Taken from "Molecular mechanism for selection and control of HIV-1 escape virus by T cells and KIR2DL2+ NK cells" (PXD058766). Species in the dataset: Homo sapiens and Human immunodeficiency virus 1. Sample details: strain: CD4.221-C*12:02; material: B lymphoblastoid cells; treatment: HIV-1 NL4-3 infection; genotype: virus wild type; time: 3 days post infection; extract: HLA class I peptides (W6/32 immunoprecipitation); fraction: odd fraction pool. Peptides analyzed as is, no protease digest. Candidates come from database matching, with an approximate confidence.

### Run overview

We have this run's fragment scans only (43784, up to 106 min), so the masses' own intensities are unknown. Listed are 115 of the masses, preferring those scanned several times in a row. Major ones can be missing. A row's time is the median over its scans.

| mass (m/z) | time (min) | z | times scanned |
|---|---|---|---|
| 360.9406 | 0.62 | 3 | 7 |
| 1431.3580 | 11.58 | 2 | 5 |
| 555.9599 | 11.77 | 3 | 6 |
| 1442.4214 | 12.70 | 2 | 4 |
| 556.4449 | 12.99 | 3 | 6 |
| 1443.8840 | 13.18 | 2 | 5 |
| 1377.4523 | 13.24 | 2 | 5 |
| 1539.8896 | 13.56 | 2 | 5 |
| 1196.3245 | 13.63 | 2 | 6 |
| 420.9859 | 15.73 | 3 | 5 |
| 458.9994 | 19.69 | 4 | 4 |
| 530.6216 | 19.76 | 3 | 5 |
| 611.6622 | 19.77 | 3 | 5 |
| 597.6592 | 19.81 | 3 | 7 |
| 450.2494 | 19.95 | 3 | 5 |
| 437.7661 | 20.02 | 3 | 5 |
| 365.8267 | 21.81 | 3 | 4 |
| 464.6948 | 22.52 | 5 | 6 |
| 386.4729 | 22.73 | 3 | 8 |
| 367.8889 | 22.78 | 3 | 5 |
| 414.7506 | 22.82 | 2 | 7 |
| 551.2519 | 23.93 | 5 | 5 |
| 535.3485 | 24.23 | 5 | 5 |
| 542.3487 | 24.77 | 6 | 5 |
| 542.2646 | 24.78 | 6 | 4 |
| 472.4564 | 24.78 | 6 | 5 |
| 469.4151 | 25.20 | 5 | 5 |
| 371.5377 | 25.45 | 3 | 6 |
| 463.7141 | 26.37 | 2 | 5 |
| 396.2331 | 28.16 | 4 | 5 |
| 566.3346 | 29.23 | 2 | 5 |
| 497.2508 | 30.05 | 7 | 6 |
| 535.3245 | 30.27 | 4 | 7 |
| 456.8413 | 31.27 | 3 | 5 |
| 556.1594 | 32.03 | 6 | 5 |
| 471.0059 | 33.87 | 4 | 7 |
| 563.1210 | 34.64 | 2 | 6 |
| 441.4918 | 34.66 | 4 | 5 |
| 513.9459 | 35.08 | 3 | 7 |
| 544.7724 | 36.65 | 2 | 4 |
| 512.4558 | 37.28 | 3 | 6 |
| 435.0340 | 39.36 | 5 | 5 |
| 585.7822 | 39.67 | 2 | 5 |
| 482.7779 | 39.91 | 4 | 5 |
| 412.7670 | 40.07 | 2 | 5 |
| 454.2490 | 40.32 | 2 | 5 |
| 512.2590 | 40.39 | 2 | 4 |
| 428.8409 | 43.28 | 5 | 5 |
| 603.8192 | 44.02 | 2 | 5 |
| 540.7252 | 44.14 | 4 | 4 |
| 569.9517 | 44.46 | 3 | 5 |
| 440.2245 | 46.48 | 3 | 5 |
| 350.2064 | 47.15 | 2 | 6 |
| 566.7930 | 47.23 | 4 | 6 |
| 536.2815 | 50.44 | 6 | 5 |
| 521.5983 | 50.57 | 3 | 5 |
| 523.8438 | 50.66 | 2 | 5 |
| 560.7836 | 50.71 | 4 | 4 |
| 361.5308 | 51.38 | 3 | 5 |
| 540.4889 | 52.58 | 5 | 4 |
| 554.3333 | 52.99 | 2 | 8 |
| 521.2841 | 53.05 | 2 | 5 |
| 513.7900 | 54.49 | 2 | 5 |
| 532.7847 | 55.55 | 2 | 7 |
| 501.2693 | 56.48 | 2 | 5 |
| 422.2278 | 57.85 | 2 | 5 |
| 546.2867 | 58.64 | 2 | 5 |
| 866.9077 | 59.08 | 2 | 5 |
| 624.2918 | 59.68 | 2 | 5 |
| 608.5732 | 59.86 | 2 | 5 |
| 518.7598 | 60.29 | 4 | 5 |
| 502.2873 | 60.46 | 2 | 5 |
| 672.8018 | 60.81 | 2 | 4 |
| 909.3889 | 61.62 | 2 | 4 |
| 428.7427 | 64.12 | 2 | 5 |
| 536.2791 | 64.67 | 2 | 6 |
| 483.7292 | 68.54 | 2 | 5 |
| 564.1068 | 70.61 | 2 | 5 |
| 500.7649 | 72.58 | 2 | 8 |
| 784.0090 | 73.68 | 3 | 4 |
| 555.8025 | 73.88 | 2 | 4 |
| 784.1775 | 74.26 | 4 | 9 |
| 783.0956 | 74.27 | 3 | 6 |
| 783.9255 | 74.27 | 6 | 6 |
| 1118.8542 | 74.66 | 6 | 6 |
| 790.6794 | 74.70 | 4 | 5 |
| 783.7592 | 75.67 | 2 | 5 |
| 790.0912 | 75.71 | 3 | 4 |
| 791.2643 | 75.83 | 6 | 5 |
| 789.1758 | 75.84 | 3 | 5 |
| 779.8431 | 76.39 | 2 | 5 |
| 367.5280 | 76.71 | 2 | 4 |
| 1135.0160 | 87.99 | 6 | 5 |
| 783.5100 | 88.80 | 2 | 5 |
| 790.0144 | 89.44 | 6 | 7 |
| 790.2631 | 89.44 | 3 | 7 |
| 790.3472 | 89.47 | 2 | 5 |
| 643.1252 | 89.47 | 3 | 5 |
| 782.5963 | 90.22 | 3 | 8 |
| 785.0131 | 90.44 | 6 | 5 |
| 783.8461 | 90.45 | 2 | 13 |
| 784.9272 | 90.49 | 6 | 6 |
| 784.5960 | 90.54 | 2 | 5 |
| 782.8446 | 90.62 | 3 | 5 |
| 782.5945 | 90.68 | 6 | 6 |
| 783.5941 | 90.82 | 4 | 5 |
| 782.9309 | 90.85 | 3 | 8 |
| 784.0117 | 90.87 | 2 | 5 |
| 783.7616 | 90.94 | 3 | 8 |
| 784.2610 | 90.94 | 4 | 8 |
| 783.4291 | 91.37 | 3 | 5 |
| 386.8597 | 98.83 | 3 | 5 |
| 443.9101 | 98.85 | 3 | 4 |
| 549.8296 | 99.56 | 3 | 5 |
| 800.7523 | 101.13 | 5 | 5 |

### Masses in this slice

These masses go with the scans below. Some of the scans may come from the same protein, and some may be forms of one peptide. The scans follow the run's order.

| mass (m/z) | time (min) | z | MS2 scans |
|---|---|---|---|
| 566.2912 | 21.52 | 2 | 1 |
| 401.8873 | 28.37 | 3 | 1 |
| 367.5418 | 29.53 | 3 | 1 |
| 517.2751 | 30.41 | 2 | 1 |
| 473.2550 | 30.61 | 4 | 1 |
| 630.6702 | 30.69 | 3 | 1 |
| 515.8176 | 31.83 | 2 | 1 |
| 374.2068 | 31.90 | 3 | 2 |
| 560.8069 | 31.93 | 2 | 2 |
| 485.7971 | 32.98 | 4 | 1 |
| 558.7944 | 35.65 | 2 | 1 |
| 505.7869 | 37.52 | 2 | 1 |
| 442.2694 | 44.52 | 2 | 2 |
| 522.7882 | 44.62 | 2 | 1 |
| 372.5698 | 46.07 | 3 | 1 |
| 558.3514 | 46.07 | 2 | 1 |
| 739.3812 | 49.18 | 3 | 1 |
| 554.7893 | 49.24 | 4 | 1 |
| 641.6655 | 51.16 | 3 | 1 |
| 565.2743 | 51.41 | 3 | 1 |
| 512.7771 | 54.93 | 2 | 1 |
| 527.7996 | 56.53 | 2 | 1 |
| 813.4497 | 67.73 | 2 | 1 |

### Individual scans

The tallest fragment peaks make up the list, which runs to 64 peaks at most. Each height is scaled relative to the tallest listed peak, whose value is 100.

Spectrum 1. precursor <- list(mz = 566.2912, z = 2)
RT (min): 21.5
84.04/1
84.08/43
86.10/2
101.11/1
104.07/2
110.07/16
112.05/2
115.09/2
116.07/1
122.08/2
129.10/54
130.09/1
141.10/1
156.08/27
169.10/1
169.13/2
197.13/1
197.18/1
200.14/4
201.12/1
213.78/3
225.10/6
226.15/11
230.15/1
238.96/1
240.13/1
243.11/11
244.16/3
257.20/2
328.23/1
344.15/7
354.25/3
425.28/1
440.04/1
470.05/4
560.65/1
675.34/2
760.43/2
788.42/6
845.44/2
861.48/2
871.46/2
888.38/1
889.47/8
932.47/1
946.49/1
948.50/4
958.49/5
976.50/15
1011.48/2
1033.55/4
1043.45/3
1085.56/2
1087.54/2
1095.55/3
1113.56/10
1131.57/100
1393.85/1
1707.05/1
Fragment assignments:
- 156.08: y1 +H
- 243.11: y2 +S
- 344.15: y3 +T
- 675.34: b6
- 788.42: b7 +I
- 889.47: b8 +T
- 976.50: b9 +S
- 225.10: y2-H2O
- 871.46: b8-H2O
- 958.49: b9-H2O
- 760.43: a7
- 861.48: a8
- 948.50: a9
- 1131.57: parent
- 84.04: Imm-Q-NH3
- 86.10: Imm-L/I
- 110.07: Imm-H
Assignment: STRQTTITSH - 0.90
Source protein: DNA (cytosine-5)-methyltransferase 1 (DNMT1, P26358)

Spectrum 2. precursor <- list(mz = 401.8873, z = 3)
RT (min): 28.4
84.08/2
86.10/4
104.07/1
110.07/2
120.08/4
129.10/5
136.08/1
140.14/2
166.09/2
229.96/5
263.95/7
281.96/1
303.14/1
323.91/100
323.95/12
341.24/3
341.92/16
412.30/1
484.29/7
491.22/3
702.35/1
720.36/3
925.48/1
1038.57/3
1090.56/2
Fragment assignments:
- 166.09: y1 +F
- 303.14: y2 +H
- 491.22: y4 +TS
- 720.36: y6 +TK
- 1090.56: y9 +VRD
- 484.29: b4
- 1038.57: b9
- 702.35: y6-H2O
- 84.08: Imm-K-NH3
- 86.10: Imm-L/I
- 110.07: Imm-H
- 120.08: Imm-F
Assignment: IVRDTKTSHF - 0.99
Source protein: DnaJ homolog subfamily C member 11 (DNAJC11, Q9NVH1)

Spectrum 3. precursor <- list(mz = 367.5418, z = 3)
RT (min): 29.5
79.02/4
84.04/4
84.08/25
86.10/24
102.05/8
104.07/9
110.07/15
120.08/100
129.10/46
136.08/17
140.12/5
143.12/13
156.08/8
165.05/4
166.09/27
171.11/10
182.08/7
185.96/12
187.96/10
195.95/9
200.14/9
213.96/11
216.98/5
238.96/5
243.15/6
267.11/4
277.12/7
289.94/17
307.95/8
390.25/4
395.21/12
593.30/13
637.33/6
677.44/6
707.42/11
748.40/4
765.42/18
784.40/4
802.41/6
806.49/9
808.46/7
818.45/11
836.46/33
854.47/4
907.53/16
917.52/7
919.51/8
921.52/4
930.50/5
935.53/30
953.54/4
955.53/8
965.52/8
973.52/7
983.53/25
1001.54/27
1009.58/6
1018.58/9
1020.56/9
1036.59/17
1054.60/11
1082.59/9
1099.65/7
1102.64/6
Fragment assignments:
- 166.09: y1 +F
- 802.41: y6
- 930.50: y7 +K
- 1001.54: y8 +A
- 171.11: b2 +VA
- 677.44: b6
- 806.49: b7 +E
- 935.53: b8 +E
- 277.12: y2-H2O
- 784.40: y6-H2O
- 983.53: y8-H2O
- 917.52: b8-H2O
- 143.12: a2
- 907.53: a8
- 84.04: Imm-E-H2O
- 84.08: Imm-K-NH3
- 86.10: Imm-L/I
- 102.05: Imm-E
- 110.07: Imm-H
- 120.08: Imm-F
Assignment: VAKKIHEEF - 0.99
Source protein: Exosome complex exonuclease RRP44 (DIS3, Q9Y2L1)

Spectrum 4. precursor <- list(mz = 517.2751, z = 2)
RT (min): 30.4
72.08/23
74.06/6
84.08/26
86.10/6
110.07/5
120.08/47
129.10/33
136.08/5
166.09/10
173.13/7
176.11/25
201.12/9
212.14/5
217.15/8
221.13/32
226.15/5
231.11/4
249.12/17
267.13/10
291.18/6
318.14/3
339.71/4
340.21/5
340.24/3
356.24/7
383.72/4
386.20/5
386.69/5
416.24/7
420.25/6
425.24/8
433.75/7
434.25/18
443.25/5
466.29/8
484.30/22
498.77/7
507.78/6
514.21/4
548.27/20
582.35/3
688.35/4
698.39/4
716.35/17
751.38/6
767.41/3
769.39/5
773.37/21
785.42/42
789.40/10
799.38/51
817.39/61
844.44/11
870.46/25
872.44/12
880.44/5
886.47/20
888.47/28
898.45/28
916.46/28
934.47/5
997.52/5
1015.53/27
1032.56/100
Fragment assignments:
- 217.15: y2 +VV
- 698.39: y6
- 785.42: y7 +S
- 886.47: y8 +T
- 249.12: b2 +FT
- 716.35: b6
- 817.39: b7 +T
- 916.46: b8 +V
- 767.41: y7-H2O
- 231.11: b2-H2O
- 318.14: b3-H2O
- 799.38: b7-H2O
- 898.45: b8-H2O
- 221.13: a2
- 688.35: a6
- 789.40: a7
- 888.47: a8
- 173.13: int(TV-CO)
- 201.12: int(TV)
- 72.08: Imm-V
- 74.06: Imm-T
- 110.07: Imm-H
- 120.08: Imm-F
Assignment: FTSSRHTVV - 0.99
Source protein: Very-long-chain enoyl-CoA reductase (TECR, Q9NZ01)

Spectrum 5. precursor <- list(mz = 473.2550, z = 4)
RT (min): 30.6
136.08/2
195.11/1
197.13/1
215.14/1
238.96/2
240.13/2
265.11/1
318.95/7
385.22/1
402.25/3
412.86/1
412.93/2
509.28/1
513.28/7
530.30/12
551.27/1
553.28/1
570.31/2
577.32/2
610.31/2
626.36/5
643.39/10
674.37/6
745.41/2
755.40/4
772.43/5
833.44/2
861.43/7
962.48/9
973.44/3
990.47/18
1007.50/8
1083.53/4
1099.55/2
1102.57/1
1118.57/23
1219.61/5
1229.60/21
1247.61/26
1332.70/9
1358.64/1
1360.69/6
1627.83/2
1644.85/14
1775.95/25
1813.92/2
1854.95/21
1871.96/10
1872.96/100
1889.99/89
Fragment assignments:
- 402.25: y3 +RLN
- 530.30: y4 +Q
- 643.39: y5 +I
- 772.43: y6 +E
- 570.31: b4
- 861.43: b6 +YQ
- 990.47: b7 +E
- 1118.57: b8 +K
- 1247.61: b9 +E
- 1360.69: b10 +I
- 1644.85: b12 +QR
- 385.22: y3-NH3
- 513.28: y4-NH3
- 626.36: y5-NH3
- 755.40: y6-NH3
- 553.28: b4-NH3
- 973.44: b7-NH3
- 551.27: b8-NH3^2
- 1229.60: b9-H2O
- 1627.83: b12-NH3
- 833.44: a6
- 962.48: a7
- 1219.61: a9
- 1332.70: a10
- 1889.99: parent
- 136.08: Imm-Y
Assignment: RQREYQEKEIQRLN - 0.99
Source protein: TNFAIP3-interacting protein 1 (TNIP1, Q15025)

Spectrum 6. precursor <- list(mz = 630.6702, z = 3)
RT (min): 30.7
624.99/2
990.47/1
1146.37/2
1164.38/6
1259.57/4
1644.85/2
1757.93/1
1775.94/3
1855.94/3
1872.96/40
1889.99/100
Fragment assignments:
- 990.47: b7
- 1644.85: b12
- 1757.93: b13 +L
- 624.99: parent-NH3^3
- 1889.99: parent
Assignment: RQREYQEKEIQRLN - 0.60
Source protein: TNFAIP3-interacting protein 1 (TNIP1, Q15025), if the peptide is right

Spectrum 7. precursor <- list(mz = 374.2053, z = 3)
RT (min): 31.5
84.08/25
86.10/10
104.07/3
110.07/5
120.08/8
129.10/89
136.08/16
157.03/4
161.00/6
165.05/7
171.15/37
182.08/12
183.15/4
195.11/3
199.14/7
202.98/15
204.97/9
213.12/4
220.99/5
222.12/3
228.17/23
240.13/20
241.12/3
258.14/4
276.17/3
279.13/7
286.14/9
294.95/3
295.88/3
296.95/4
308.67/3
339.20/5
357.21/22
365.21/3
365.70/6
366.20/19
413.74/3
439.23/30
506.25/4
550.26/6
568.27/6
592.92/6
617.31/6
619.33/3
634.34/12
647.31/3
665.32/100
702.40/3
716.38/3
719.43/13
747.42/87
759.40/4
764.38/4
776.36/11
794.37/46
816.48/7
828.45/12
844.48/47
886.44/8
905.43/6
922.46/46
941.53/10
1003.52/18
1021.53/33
Fragment assignments:
- 182.08: y1 +Y
- 439.23: y3 +TR
- 568.27: y4 +E
- 665.32: y5 +P
- 794.37: y6 +E
- 922.46: y7 +K
- 1021.53: y8 +V
- 199.14: b2 +VV
- 550.26: y4-H2O
- 647.31: y5-H2O
- 776.36: y6-H2O
- 905.43: y7-NH3
- 1003.52: y8-H2O
- 171.15: a2
- 339.20: int(VKE-H2O)
- 357.21: int(VKE)
- 84.08: Imm-K-NH3
- 136.08: Imm-Y
Assignment: VVKEPETRY - 0.99
Source protein: Lysine-rich nucleolar protein 1 (KNOP1, Q1ED39)

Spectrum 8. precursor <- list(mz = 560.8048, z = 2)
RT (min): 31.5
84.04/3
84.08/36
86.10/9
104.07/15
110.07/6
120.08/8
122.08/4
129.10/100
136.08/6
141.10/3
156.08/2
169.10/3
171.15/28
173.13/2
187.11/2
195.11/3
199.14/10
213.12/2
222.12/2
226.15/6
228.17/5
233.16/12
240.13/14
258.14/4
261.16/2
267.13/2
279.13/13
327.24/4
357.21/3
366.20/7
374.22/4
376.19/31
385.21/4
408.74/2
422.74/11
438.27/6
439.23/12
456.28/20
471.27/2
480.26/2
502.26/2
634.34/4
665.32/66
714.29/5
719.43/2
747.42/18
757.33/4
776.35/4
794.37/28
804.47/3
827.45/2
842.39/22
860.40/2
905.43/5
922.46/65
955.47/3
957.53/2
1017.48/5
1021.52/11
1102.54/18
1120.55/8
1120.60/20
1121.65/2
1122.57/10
Same neutral mass as scan 7, at another charge and at about the same time. Shared peaks include scan 7's b2, y3, y5, y6, y7 and y8.
Fragment assignments:
- 439.23: y3 +TRY
- 665.32: y5 +PE
- 794.37: y6 +E
- 922.46: y7 +K
- 1021.52: y8 +V
- 199.14: b2 +VV
- 327.24: b3 +K
- 456.28: b4 +E
- 776.35: y6-H2O
- 905.43: y7-NH3
- 502.26: y8-H2O^2
- 438.27: b4-H2O
- 171.15: a2
- 1120.60: parent
- 357.21: int(VKE)
- 84.04: Imm-E-H2O
- 84.08: Imm-K-NH3
- 136.08: Imm-Y
Assignment: VVKEPETRY - 0.99
Source protein: Lysine-rich nucleolar protein 1 (KNOP1, Q1ED39)

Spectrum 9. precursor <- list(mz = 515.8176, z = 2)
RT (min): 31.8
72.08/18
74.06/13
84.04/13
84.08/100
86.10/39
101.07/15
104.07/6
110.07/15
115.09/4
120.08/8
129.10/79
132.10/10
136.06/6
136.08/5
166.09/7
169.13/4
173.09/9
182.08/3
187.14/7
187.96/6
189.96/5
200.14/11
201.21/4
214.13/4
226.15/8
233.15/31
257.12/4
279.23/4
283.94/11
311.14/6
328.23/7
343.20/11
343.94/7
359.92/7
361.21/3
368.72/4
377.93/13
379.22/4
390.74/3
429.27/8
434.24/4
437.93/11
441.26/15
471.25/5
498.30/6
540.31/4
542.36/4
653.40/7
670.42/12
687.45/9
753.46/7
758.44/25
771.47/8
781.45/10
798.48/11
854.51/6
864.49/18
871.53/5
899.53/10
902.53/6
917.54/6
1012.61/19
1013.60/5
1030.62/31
Fragment assignments:
- 132.10: y1 +L
- 233.15: y2 +T
- 361.21: y3 +Q
- 902.53: y8
- 200.14: b2 +KA
- 328.23: b3 +K
- 542.36: b5 +TI
- 670.42: b6 +Q
- 798.48: b7 +Q
- 899.53: b8 +T
- 343.20: y3-H2O
- 471.25: y4-H2O
- 653.40: b6-NH3
- 781.45: b7-NH3
- 390.74: b7-H2O^2
- 441.26: b8-H2O^2
- 871.53: a8
- 1030.62: parent
- 74.06: Imm-T
- 84.04: Imm-Q-NH3
- 84.08: Imm-K-NH3
- 86.10: Imm-L/I
- 101.07: Imm-Q
Assignment: KAKTIQQTL - 0.99
Source protein: Exosome complex component RRP40 (EXOSC3, Q9NQT5)

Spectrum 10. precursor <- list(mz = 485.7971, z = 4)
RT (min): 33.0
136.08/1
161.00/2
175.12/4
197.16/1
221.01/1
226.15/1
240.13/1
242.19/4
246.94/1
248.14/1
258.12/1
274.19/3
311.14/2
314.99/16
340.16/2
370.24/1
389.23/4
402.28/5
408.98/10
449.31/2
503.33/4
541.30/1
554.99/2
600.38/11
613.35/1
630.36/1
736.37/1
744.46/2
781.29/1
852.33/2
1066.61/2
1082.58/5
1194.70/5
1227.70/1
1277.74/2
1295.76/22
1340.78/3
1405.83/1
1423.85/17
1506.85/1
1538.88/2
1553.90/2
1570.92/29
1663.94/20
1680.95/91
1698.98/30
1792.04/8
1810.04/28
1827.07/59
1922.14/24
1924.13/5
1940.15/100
Fragment assignments:
- 175.12: y1 +R
- 274.19: y2 +V
- 402.28: y3 +K
- 503.33: y4 +T
- 600.38: y5 +P
- 1066.61: y8 +RYF
- 1194.70: y9 +K
- 1295.76: y10 +T
- 1423.85: y11 +K
- 1570.92: y12 +F
- 1698.98: y13 +Q
- 1827.07: y14 +K
- 242.19: b2 +LK
- 370.24: b3 +Q
- 1340.78: b10
- 1538.88: b12 +PT
- 1277.74: y10-H2O
- 1405.83: y11-H2O
- 1553.90: y12-NH3
- 1680.95: y13-H2O
- 1810.04: y14-NH3
- 1940.15: parent
- 136.08: Imm-Y
Assignment: LKQFKTKRYFPTKVR - 0.99
Source protein: Sodium bicarbonate cotransporter 3 (SLC4A7, Q9Y6M7)

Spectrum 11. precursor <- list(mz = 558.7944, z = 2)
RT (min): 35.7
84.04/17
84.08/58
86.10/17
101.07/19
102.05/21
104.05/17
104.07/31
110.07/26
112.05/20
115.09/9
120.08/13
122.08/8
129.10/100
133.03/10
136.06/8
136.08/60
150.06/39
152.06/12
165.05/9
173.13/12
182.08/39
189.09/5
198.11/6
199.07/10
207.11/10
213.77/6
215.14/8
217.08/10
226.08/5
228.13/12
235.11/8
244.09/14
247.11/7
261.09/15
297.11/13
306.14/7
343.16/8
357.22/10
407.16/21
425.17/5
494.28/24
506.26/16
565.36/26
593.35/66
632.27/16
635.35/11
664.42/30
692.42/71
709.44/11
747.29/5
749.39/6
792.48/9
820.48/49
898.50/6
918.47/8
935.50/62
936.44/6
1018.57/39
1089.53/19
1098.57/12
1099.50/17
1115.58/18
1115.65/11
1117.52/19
Fragment assignments:
- 182.08: y1 +Y
- 297.11: y2 +D
- 425.17: y3 +Q
- 357.22: b3 +SIR
- 494.28: b4 +H
- 593.35: b5 +V
- 692.42: b6 +V
- 820.48: b7 +Q
- 935.50: b8 +D
- 407.16: y3-H2O
- 918.47: b8-NH3
- 173.13: a2
- 565.36: a5
- 664.42: a6
- 792.48: a7
- 343.16: int(VQD)
- 84.04: Imm-Q-NH3
- 86.10: Imm-L/I
- 101.07: Imm-Q
- 110.07: Imm-H
- 136.08: Imm-Y
Assignment: SIRHVVQDY - 0.99
Source protein: Beta/gamma crystallin domain-containing protein 1 (CRYBG1, Q9Y4K1)

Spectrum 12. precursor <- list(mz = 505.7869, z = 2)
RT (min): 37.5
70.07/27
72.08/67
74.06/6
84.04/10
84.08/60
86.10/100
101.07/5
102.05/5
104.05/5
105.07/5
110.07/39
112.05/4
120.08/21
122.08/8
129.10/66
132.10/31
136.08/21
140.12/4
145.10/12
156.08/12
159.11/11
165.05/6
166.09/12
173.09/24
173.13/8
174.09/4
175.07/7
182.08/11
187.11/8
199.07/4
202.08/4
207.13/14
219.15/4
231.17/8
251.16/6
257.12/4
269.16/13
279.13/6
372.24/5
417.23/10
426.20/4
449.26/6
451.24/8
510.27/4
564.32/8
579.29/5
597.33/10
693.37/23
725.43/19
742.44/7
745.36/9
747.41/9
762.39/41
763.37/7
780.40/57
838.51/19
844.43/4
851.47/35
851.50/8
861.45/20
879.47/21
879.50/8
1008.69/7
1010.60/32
Fragment assignments:
- 132.10: y1 +I
- 231.17: y2 +V
- 451.24: b4
- 564.32: b5 +I
- 693.37: b6 +E
- 780.40: b7 +S
- 879.47: b8 +V
- 762.39: b7-H2O
- 763.37: b7-NH3
- 861.45: b8-H2O
- 851.47: a8
- 159.11: int(SV-CO)
- 187.11: int(SV)
- 72.08: Imm-V
- 84.04: Imm-E-H2O
- 84.08: Imm-K-NH3
- 86.10: Imm-L/I
- 102.05: Imm-E
- 110.07: Imm-H
Assignment: KANHIESVI - 0.99
Source protein: Beta/gamma crystallin domain-containing protein 1 (CRYBG1, Q9Y4K1)
Probable second peptide in the scan: TAIKVTQHL (2+), giving b2 173.09, y2 269.16, y5 597.33, y6 725.43, b7 742.44, y7 838.51, b8 879.50

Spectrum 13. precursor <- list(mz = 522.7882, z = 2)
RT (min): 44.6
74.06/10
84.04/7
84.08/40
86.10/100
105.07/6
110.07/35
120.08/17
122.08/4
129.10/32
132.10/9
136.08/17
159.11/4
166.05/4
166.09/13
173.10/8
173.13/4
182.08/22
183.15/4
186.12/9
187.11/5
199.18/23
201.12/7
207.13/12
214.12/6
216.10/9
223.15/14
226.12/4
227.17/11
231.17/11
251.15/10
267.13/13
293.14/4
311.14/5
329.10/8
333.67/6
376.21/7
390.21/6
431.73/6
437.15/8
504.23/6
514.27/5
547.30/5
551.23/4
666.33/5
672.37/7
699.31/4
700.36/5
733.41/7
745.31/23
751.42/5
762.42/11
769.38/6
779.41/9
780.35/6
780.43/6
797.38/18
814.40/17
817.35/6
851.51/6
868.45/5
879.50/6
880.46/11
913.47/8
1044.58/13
Fragment assignments:
- 132.10: y1 +L
- 231.17: y2 +V
- 216.10: b2 +SQ
- 700.36: b6
- 814.40: b7 +N
- 913.47: b8 +V
- 797.38: b7-NH3
- 672.37: a6
- 514.27: parent-NH3^2
- 84.04: Imm-E-H2O
- 84.08: Imm-K-NH3
- 86.10: Imm-L/I
Assignment: SQKENINVL - 0.90
Source protein: Serine/threonine-protein phosphatase 6 regulatory ankyrin repeat subunit C (ANKRD52, Q8NB46)

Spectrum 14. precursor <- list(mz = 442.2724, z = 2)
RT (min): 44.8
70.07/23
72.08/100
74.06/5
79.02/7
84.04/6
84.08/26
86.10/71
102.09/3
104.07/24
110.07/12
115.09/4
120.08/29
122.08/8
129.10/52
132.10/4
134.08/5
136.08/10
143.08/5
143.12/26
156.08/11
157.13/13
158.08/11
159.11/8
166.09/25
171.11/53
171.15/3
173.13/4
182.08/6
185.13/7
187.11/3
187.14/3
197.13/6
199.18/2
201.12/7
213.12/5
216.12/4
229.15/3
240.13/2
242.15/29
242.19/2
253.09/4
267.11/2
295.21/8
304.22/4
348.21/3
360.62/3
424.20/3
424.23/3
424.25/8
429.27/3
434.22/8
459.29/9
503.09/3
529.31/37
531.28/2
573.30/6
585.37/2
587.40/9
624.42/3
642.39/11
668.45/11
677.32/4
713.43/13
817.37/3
Fragment assignments:
- 132.10: y1 +L
- 229.15: y2 +P
- 529.31: y5 +SGR
- 642.39: y6 +L
- 713.43: y7 +A
- 171.11: b2 +VA
- 242.15: b3 +A
- 348.21: y7-H2O^2
- 424.25: b5-H2O
- 143.12: a2
- 115.09: int(AA-CO)
- 143.08: int(AA)
- 157.13: int(AL-CO)
- 173.13: int(LS-CO)
- 185.13: int(AL)
- 201.12: int(LS)
- 70.07: Imm-P
- 72.08: Imm-V
- 86.10: Imm-L/I
Assignment: VAALSGRPL - 0.98
Source protein: NADH dehydrogenase [ubiquinone] 1 beta subcomplex subunit 5, mitochondrial (NDUFB5, O43674)

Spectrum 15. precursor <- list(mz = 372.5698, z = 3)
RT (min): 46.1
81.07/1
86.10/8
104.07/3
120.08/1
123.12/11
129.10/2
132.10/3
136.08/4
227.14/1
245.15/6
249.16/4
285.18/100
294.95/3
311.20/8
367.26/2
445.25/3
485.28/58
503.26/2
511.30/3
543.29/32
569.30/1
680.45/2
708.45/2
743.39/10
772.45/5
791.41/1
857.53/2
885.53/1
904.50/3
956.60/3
Fragment assignments:
- 132.10: y1 +L
- 772.45: b6
- 885.53: b7 +I
- 249.16: a2
- 857.53: a7
- 86.10: Imm-L/I
- 136.08: Imm-Y
Assignment: YIKNPRIVL - 0.90
Source protein: T-complex protein 1 subunit gamma (CCT3, P49368)

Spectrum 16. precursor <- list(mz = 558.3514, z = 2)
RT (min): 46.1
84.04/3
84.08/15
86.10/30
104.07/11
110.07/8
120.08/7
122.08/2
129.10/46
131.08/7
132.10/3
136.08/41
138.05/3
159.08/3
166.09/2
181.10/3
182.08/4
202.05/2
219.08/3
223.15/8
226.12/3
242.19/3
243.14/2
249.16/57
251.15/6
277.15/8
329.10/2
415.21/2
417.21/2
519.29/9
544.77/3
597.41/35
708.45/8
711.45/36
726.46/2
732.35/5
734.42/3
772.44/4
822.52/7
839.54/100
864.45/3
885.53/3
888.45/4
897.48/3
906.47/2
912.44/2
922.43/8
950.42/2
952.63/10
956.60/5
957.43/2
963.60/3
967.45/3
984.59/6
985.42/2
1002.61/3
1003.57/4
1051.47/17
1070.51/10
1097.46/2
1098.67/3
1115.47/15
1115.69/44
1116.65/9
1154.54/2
The same neutral mass as scan 15, at another charge and at about the same time. Recurring here: scan 15's b6, b7 and y1.
Fragment assignments:
- 132.10: y1 +L
- 597.41: y5
- 711.45: y6 +N
- 839.54: y7 +K
- 952.63: y8 +I
- 277.15: b2 +YI
- 519.29: b4 +KN
- 772.44: b6 +PR
- 885.53: b7 +I
- 984.59: b8 +V
- 822.52: y7-NH3
- 249.16: a2
- 956.60: a8
- 1115.69: parent
- 242.19: int(IK)
- 243.14: int(KN)
- 84.08: Imm-K-NH3
- 86.10: Imm-L/I
- 136.08: Imm-Y
Assignment: YIKNPRIVL - 0.99
Source protein: T-complex protein 1 subunit gamma (CCT3, P49368)

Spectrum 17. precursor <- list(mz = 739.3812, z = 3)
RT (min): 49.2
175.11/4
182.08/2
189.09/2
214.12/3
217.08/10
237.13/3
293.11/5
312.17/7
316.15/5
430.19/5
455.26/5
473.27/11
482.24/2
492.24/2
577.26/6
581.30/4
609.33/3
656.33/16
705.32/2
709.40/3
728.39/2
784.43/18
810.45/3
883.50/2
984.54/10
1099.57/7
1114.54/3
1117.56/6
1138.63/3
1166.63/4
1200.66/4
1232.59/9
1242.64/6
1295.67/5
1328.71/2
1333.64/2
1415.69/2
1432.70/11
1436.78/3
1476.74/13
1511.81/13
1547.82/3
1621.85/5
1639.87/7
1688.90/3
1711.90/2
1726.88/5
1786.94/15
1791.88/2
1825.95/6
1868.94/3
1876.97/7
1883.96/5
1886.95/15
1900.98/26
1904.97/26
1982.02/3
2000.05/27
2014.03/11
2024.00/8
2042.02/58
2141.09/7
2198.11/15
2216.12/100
Fragment assignments:
- 175.11: y2 +VG
- 312.17: y3 +H
- 656.33: y7
- 784.43: y8 +K
- 883.50: y9 +V
- 984.54: y10 +T
- 1099.57: y11 +D
- 1511.81: y15
- 1639.87: y16 +Q
- 1786.94: y17 +F
- 1900.98: y18 +N
- 2000.05: y19 +V
- 217.08: b2 +TD
- 316.15: b3 +V
- 430.19: b4 +N
- 577.26: b5 +F
- 705.32: b6 +Q
- 1117.56: b10
- 1232.59: b11 +D
- 1333.64: b12 +T
- 1432.70: b13 +V
- 1791.88: b17
- 1904.97: b18 +L
- 2042.02: b19 +H
- 2141.09: b20 +V
- 581.30: y6-H2O
- 1436.78: y14-H2O
- 1883.96: y18-NH3
- 1982.02: y19-H2O
- 1415.69: b13-NH3
- 1886.95: b18-H2O
- 2024.00: b19-H2O
- 189.09: a2
- 1876.97: a18
- 2014.03: a19
- 2216.12: parent
- 214.12: int(VN)
- 237.13: int(HV)
Assignment: TDVNFQGKNLDTVKGSSLHVG - 0.99
Source protein: Plexin-B2 (PLXNB2, O15031)

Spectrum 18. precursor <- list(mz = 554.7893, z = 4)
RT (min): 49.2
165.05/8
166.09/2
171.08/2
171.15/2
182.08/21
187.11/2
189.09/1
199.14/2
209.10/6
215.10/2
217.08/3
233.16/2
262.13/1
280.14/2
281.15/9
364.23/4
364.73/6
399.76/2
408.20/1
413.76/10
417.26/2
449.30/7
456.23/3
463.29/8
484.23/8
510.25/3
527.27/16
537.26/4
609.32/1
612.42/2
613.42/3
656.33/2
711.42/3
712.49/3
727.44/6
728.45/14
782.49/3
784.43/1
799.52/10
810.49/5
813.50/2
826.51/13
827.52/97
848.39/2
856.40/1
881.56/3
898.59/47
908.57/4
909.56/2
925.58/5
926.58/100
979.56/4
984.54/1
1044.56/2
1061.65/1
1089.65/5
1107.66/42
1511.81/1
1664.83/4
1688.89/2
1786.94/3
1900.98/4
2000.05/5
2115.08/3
Same neutral mass as scan 17, in a different charge state and at about the same time. The peaks in common include that scan's b2, y7, y8, y10, y15, y17, y18 and y19.
Fragment assignments:
- 656.33: y7
- 784.43: y8 +K
- 984.54: y10 +TV
- 1511.81: y15
- 1786.94: y17 +FQ
- 1900.98: y18 +N
- 2000.05: y19 +V
- 2115.08: y20 +D
- 217.08: b2 +TD
- 189.09: a2
Assignment: TDVNFQGKNLDTVKGSSLHVG - 0.90
Source protein: Plexin-B2 (PLXNB2, O15031)

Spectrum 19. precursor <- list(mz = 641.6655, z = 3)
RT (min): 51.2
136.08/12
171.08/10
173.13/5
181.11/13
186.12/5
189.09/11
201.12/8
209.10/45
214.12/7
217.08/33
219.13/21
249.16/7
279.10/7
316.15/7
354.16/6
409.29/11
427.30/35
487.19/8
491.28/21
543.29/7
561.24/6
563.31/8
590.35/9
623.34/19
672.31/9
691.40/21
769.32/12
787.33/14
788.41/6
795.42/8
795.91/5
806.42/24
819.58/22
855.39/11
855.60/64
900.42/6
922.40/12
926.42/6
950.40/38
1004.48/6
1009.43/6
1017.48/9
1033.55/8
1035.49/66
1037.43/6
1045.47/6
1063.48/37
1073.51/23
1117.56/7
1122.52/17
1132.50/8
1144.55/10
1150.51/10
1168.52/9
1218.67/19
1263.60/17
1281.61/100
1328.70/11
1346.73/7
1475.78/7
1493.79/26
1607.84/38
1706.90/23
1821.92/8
Relative to scan 17, this peptide measures about 293.15 Da lighter. The peaks in common include that scan's b2, b3 and b10. Shifted by that mass: that scan's y8 to 491.28 (y5 here), y9 to 590.35 (y6 here), y10 to 691.40 (y7 here), y11 to 806.42 (y8 here), y15 to 1218.67 (y12 here).
Fragment assignments:
- 219.13: y2 +SL
- 491.28: y5 +KGS
- 590.35: y6 +V
- 691.40: y7 +T
- 806.42: y8 +D
- 1033.55: y10 +NL
- 1218.67: y12 +GK
- 1346.73: y13 +Q
- 1493.79: y14 +F
- 1607.84: y15 +N
- 1706.90: y16 +V
- 1821.92: y17 +D
- 217.08: b2 +TD
- 316.15: b3 +V
- 1004.48: b9
- 1117.56: b10 +L
- 201.12: y2-H2O
- 788.41: y8-H2O
- 1475.78: y14-H2O
- 795.42: y15-H2O^2
- 795.91: y15-NH3^2
- 189.09: a2
Assignment: TDVNFQGKNLDTVKGSSL - 0.99
Source protein: Plexin-B2 (PLXNB2, O15031)
Probable second peptide in the scan: HAYDGKDYISL (2+), giving b2 209.10, b4 487.19, b6 672.31, b7 787.33, b8 950.40, b9 1063.48, y9 1073.51, y10 1144.55, b10 1150.51

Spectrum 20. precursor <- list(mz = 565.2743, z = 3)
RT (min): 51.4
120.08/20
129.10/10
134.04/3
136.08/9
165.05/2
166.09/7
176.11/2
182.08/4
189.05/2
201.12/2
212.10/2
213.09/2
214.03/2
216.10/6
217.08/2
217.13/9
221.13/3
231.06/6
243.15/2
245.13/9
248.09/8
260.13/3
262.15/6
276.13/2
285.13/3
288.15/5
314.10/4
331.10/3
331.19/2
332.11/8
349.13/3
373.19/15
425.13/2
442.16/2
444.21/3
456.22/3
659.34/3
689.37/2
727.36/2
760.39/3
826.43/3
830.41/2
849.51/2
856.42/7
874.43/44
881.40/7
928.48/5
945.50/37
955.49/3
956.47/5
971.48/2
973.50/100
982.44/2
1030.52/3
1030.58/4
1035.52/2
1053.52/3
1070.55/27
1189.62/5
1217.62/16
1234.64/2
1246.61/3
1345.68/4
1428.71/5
Fragment assignments:
- 134.04: y1 +D
- 248.09: y2 +N
- 349.13: y3 +T
- 285.13: b2 +FH
- 659.34: b5 +RAF
- 760.39: b6 +T
- 874.43: b7 +N
- 973.50: b8 +V
- 1070.55: b9 +P
- 1217.62: b10 +F
- 1345.68: b11 +Q
- 231.06: y2-NH3
- 332.11: y3-NH3
- 856.42: b7-H2O
- 955.49: b8-H2O
- 956.47: b8-NH3
- 1053.52: b9-NH3
- 1428.71: b12-H2O
- 945.50: a8
- 1189.62: a10
- 216.10: int(TN)
- 217.13: int(PF-CO)
- 245.13: int(PF)
- 276.13: int(FQ)
- 373.19: int(PFQ)
- 120.08: Imm-F
Assignment: FHRAFTNVPFQTND - 0.99
Source protein: Transmembrane 7 superfamily member 3 (TM7SF3, Q9NS93)

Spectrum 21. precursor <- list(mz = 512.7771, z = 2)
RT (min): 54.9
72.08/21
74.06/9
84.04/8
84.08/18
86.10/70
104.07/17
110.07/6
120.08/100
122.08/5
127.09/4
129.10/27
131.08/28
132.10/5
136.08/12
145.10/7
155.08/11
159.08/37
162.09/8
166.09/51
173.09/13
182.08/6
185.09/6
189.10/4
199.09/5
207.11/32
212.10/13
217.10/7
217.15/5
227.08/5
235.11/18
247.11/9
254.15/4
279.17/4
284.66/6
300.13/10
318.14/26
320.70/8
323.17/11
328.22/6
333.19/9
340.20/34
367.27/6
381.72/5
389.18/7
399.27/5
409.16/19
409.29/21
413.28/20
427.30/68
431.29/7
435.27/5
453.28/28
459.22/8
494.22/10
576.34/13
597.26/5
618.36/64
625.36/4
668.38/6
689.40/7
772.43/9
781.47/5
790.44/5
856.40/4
Fragment assignments:
- 166.09: y1 +F
- 279.17: y2 +I
- 618.36: y5 +PNK
- 689.40: y6 +A
- 790.44: y7 +T
- 235.11: b2 +FS
- 772.43: y7-H2O
- 217.10: b2-H2O
- 318.14: b3-H2O
- 389.18: b4-H2O
- 207.11: a2
- 340.20: int(PNK)
- 453.28: int(PNKI)
- 74.06: Imm-T
- 84.08: Imm-K-NH3
- 86.10: Imm-L/I
- 120.08: Imm-F
Assignment: FSTAPNKIF - 0.99
Source protein: Lysine-rich nucleolar protein 1 (KNOP1, Q1ED39)

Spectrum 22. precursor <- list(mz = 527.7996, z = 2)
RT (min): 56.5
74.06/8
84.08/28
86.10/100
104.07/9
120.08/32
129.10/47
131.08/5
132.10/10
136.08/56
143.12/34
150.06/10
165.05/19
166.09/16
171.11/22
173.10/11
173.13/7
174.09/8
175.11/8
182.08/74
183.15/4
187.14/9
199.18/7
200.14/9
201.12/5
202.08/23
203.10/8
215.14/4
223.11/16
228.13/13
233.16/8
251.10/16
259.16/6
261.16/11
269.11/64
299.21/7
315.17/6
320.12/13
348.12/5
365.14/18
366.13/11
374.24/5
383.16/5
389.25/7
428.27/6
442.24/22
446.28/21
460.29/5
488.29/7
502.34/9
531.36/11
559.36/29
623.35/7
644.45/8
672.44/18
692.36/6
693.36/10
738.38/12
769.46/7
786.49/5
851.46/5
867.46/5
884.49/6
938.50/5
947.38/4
Fragment assignments:
- 182.08: y1 +Y
- 269.11: y2 +S
- 383.16: y3 +N
- 884.49: y7
- 171.11: b2 +VA
- 299.21: b3 +K
- 446.28: b4 +F
- 559.36: b5 +I
- 672.44: b6 +I
- 786.49: b7 +N
- 251.10: y2-H2O
- 365.14: y3-H2O
- 366.13: y3-NH3
- 738.38: y6-H2O
- 867.46: y7-NH3
- 938.50: y8-NH3
- 428.27: b4-H2O
- 769.46: b7-NH3
- 143.12: a2
- 531.36: a5
- 644.45: a6
- 174.09: int(NS-CO)
- 200.14: int(AK)
- 202.08: int(NS)
- 228.13: int(IN)
- 233.16: int(FI-CO)
- 261.16: int(FI)
- 315.17: int(INS)
- 374.24: int(FII)
- 389.25: int(KFI)
- 460.29: int(AKFI)
- 488.29: int(FIIN)
- 502.34: int(KFII)
- 84.08: Imm-K-NH3
- 86.10: Imm-L/I
- 120.08: Imm-F
- 136.08: Imm-Y
Assignment: VAKFIINSY - 0.99
Source protein: Small ribosomal subunit protein mS39 (PTCD3, Q96EY7)

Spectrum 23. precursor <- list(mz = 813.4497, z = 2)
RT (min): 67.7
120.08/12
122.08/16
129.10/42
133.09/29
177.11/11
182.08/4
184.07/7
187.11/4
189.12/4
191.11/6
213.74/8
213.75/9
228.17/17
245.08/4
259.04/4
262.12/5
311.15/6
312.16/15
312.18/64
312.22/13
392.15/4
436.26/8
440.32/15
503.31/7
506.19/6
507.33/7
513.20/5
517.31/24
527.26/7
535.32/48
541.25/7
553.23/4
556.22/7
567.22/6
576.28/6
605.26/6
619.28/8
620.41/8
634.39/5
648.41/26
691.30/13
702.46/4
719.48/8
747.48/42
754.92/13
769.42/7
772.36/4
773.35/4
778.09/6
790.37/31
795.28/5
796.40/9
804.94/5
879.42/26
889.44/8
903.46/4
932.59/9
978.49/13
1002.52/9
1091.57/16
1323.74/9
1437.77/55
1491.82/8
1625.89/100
Fragment assignments:
- 189.12: y2 +VA
- 879.42: y8
- 978.49: y9 +V
- 1091.57: y10 +L
- 436.26: b4
- 535.32: b5 +V
- 648.41: b6 +L
- 747.48: b7 +V
- 932.59: b9 +GK
- 1437.77: b13
- 517.31: b5-H2O
- 507.33: a5
- 620.41: a6
- 719.48: a7
- 804.94: parent-NH3^2
- 1625.89: parent
- 392.15: int(FED)
- 440.32: int(VKVL)
- 506.19: int(NFED)
- 120.08: Imm-F
Assignment: [-17.0265]-QPVKVLVGKNFEDVA - 0.90
Source protein: Protein disulfide-isomerase (P4HB, P07237)

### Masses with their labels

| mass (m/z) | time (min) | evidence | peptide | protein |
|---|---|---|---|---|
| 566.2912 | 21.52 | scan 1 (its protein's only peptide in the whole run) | STRQTTITSH | DNMT1 (rests on one peptide) |
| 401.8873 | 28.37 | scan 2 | IVRDTKTSHF | DNAJC11 |
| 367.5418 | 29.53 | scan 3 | VAKKIHEEF | DIS3 |
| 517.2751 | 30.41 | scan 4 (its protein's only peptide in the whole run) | FTSSRHTVV | TECR (rests on one peptide) |
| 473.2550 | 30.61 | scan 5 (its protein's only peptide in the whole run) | RQREYQEKEIQRLN | TNIP1 (rests on one peptide) |
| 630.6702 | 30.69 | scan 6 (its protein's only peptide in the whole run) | RQREYQEKEIQRLN (uncertain) | TNIP1, if the peptide is right (rests on one peptide) |
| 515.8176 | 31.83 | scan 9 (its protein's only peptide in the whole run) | KAKTIQQTL | EXOSC3 (rests on one peptide) |
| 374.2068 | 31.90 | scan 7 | VVKEPETRY | KNOP1 |
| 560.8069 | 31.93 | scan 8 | VVKEPETRY | KNOP1 |
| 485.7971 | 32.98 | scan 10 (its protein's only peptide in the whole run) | LKQFKTKRYFPTKVR | SLC4A7 (rests on one peptide) |
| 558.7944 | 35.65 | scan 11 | SIRHVVQDY | CRYBG1 |
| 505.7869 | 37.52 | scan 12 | KANHIESVI | CRYBG1 |
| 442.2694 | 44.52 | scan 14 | VAALSGRPL | NDUFB5 |
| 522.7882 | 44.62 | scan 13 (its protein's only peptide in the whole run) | SQKENINVL | ANKRD52 (rests on one peptide) |
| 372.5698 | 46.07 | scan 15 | YIKNPRIVL | CCT3 |
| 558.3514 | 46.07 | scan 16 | YIKNPRIVL | CCT3 |
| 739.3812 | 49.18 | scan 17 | TDVNFQGKNLDTVKGSSLHVG | PLXNB2 |
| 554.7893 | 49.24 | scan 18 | TDVNFQGKNLDTVKGSSLHVG | PLXNB2 |
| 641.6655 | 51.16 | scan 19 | TDVNFQGKNLDTVKGSSL | PLXNB2 |
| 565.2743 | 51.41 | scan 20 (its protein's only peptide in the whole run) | FHRAFTNVPFQTND | TM7SF3 (rests on one peptide) |
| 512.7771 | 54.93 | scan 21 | FSTAPNKIF | KNOP1 |
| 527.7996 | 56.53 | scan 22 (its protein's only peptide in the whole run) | VAKFIINSY | PTCD3 (rests on one peptide) |
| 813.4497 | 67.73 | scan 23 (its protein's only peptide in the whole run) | [-17.0265]-QPVKVLVGKNFEDVA | P4HB (rests on one peptide) |

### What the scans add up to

- Scans 7, 8 and 21: 2 peptides of Lysine-rich nucleolar protein 1 (KNOP1, Q1ED39). These scans cover residues 21-29 and 436-444 of its 458 residues.
- Scans 11 and 12: 2 peptides of Beta/gamma crystallin domain-containing protein 1 (CRYBG1, Q9Y4K1). These scans cover residues 1369-1377 and 1520-1528 of its 2131 residues.
- Scans 17, 18 and 19: 2 peptides of Plexin-B2 (PLXNB2, O15031). These scans cover residues 683-703 of its 1838 residues.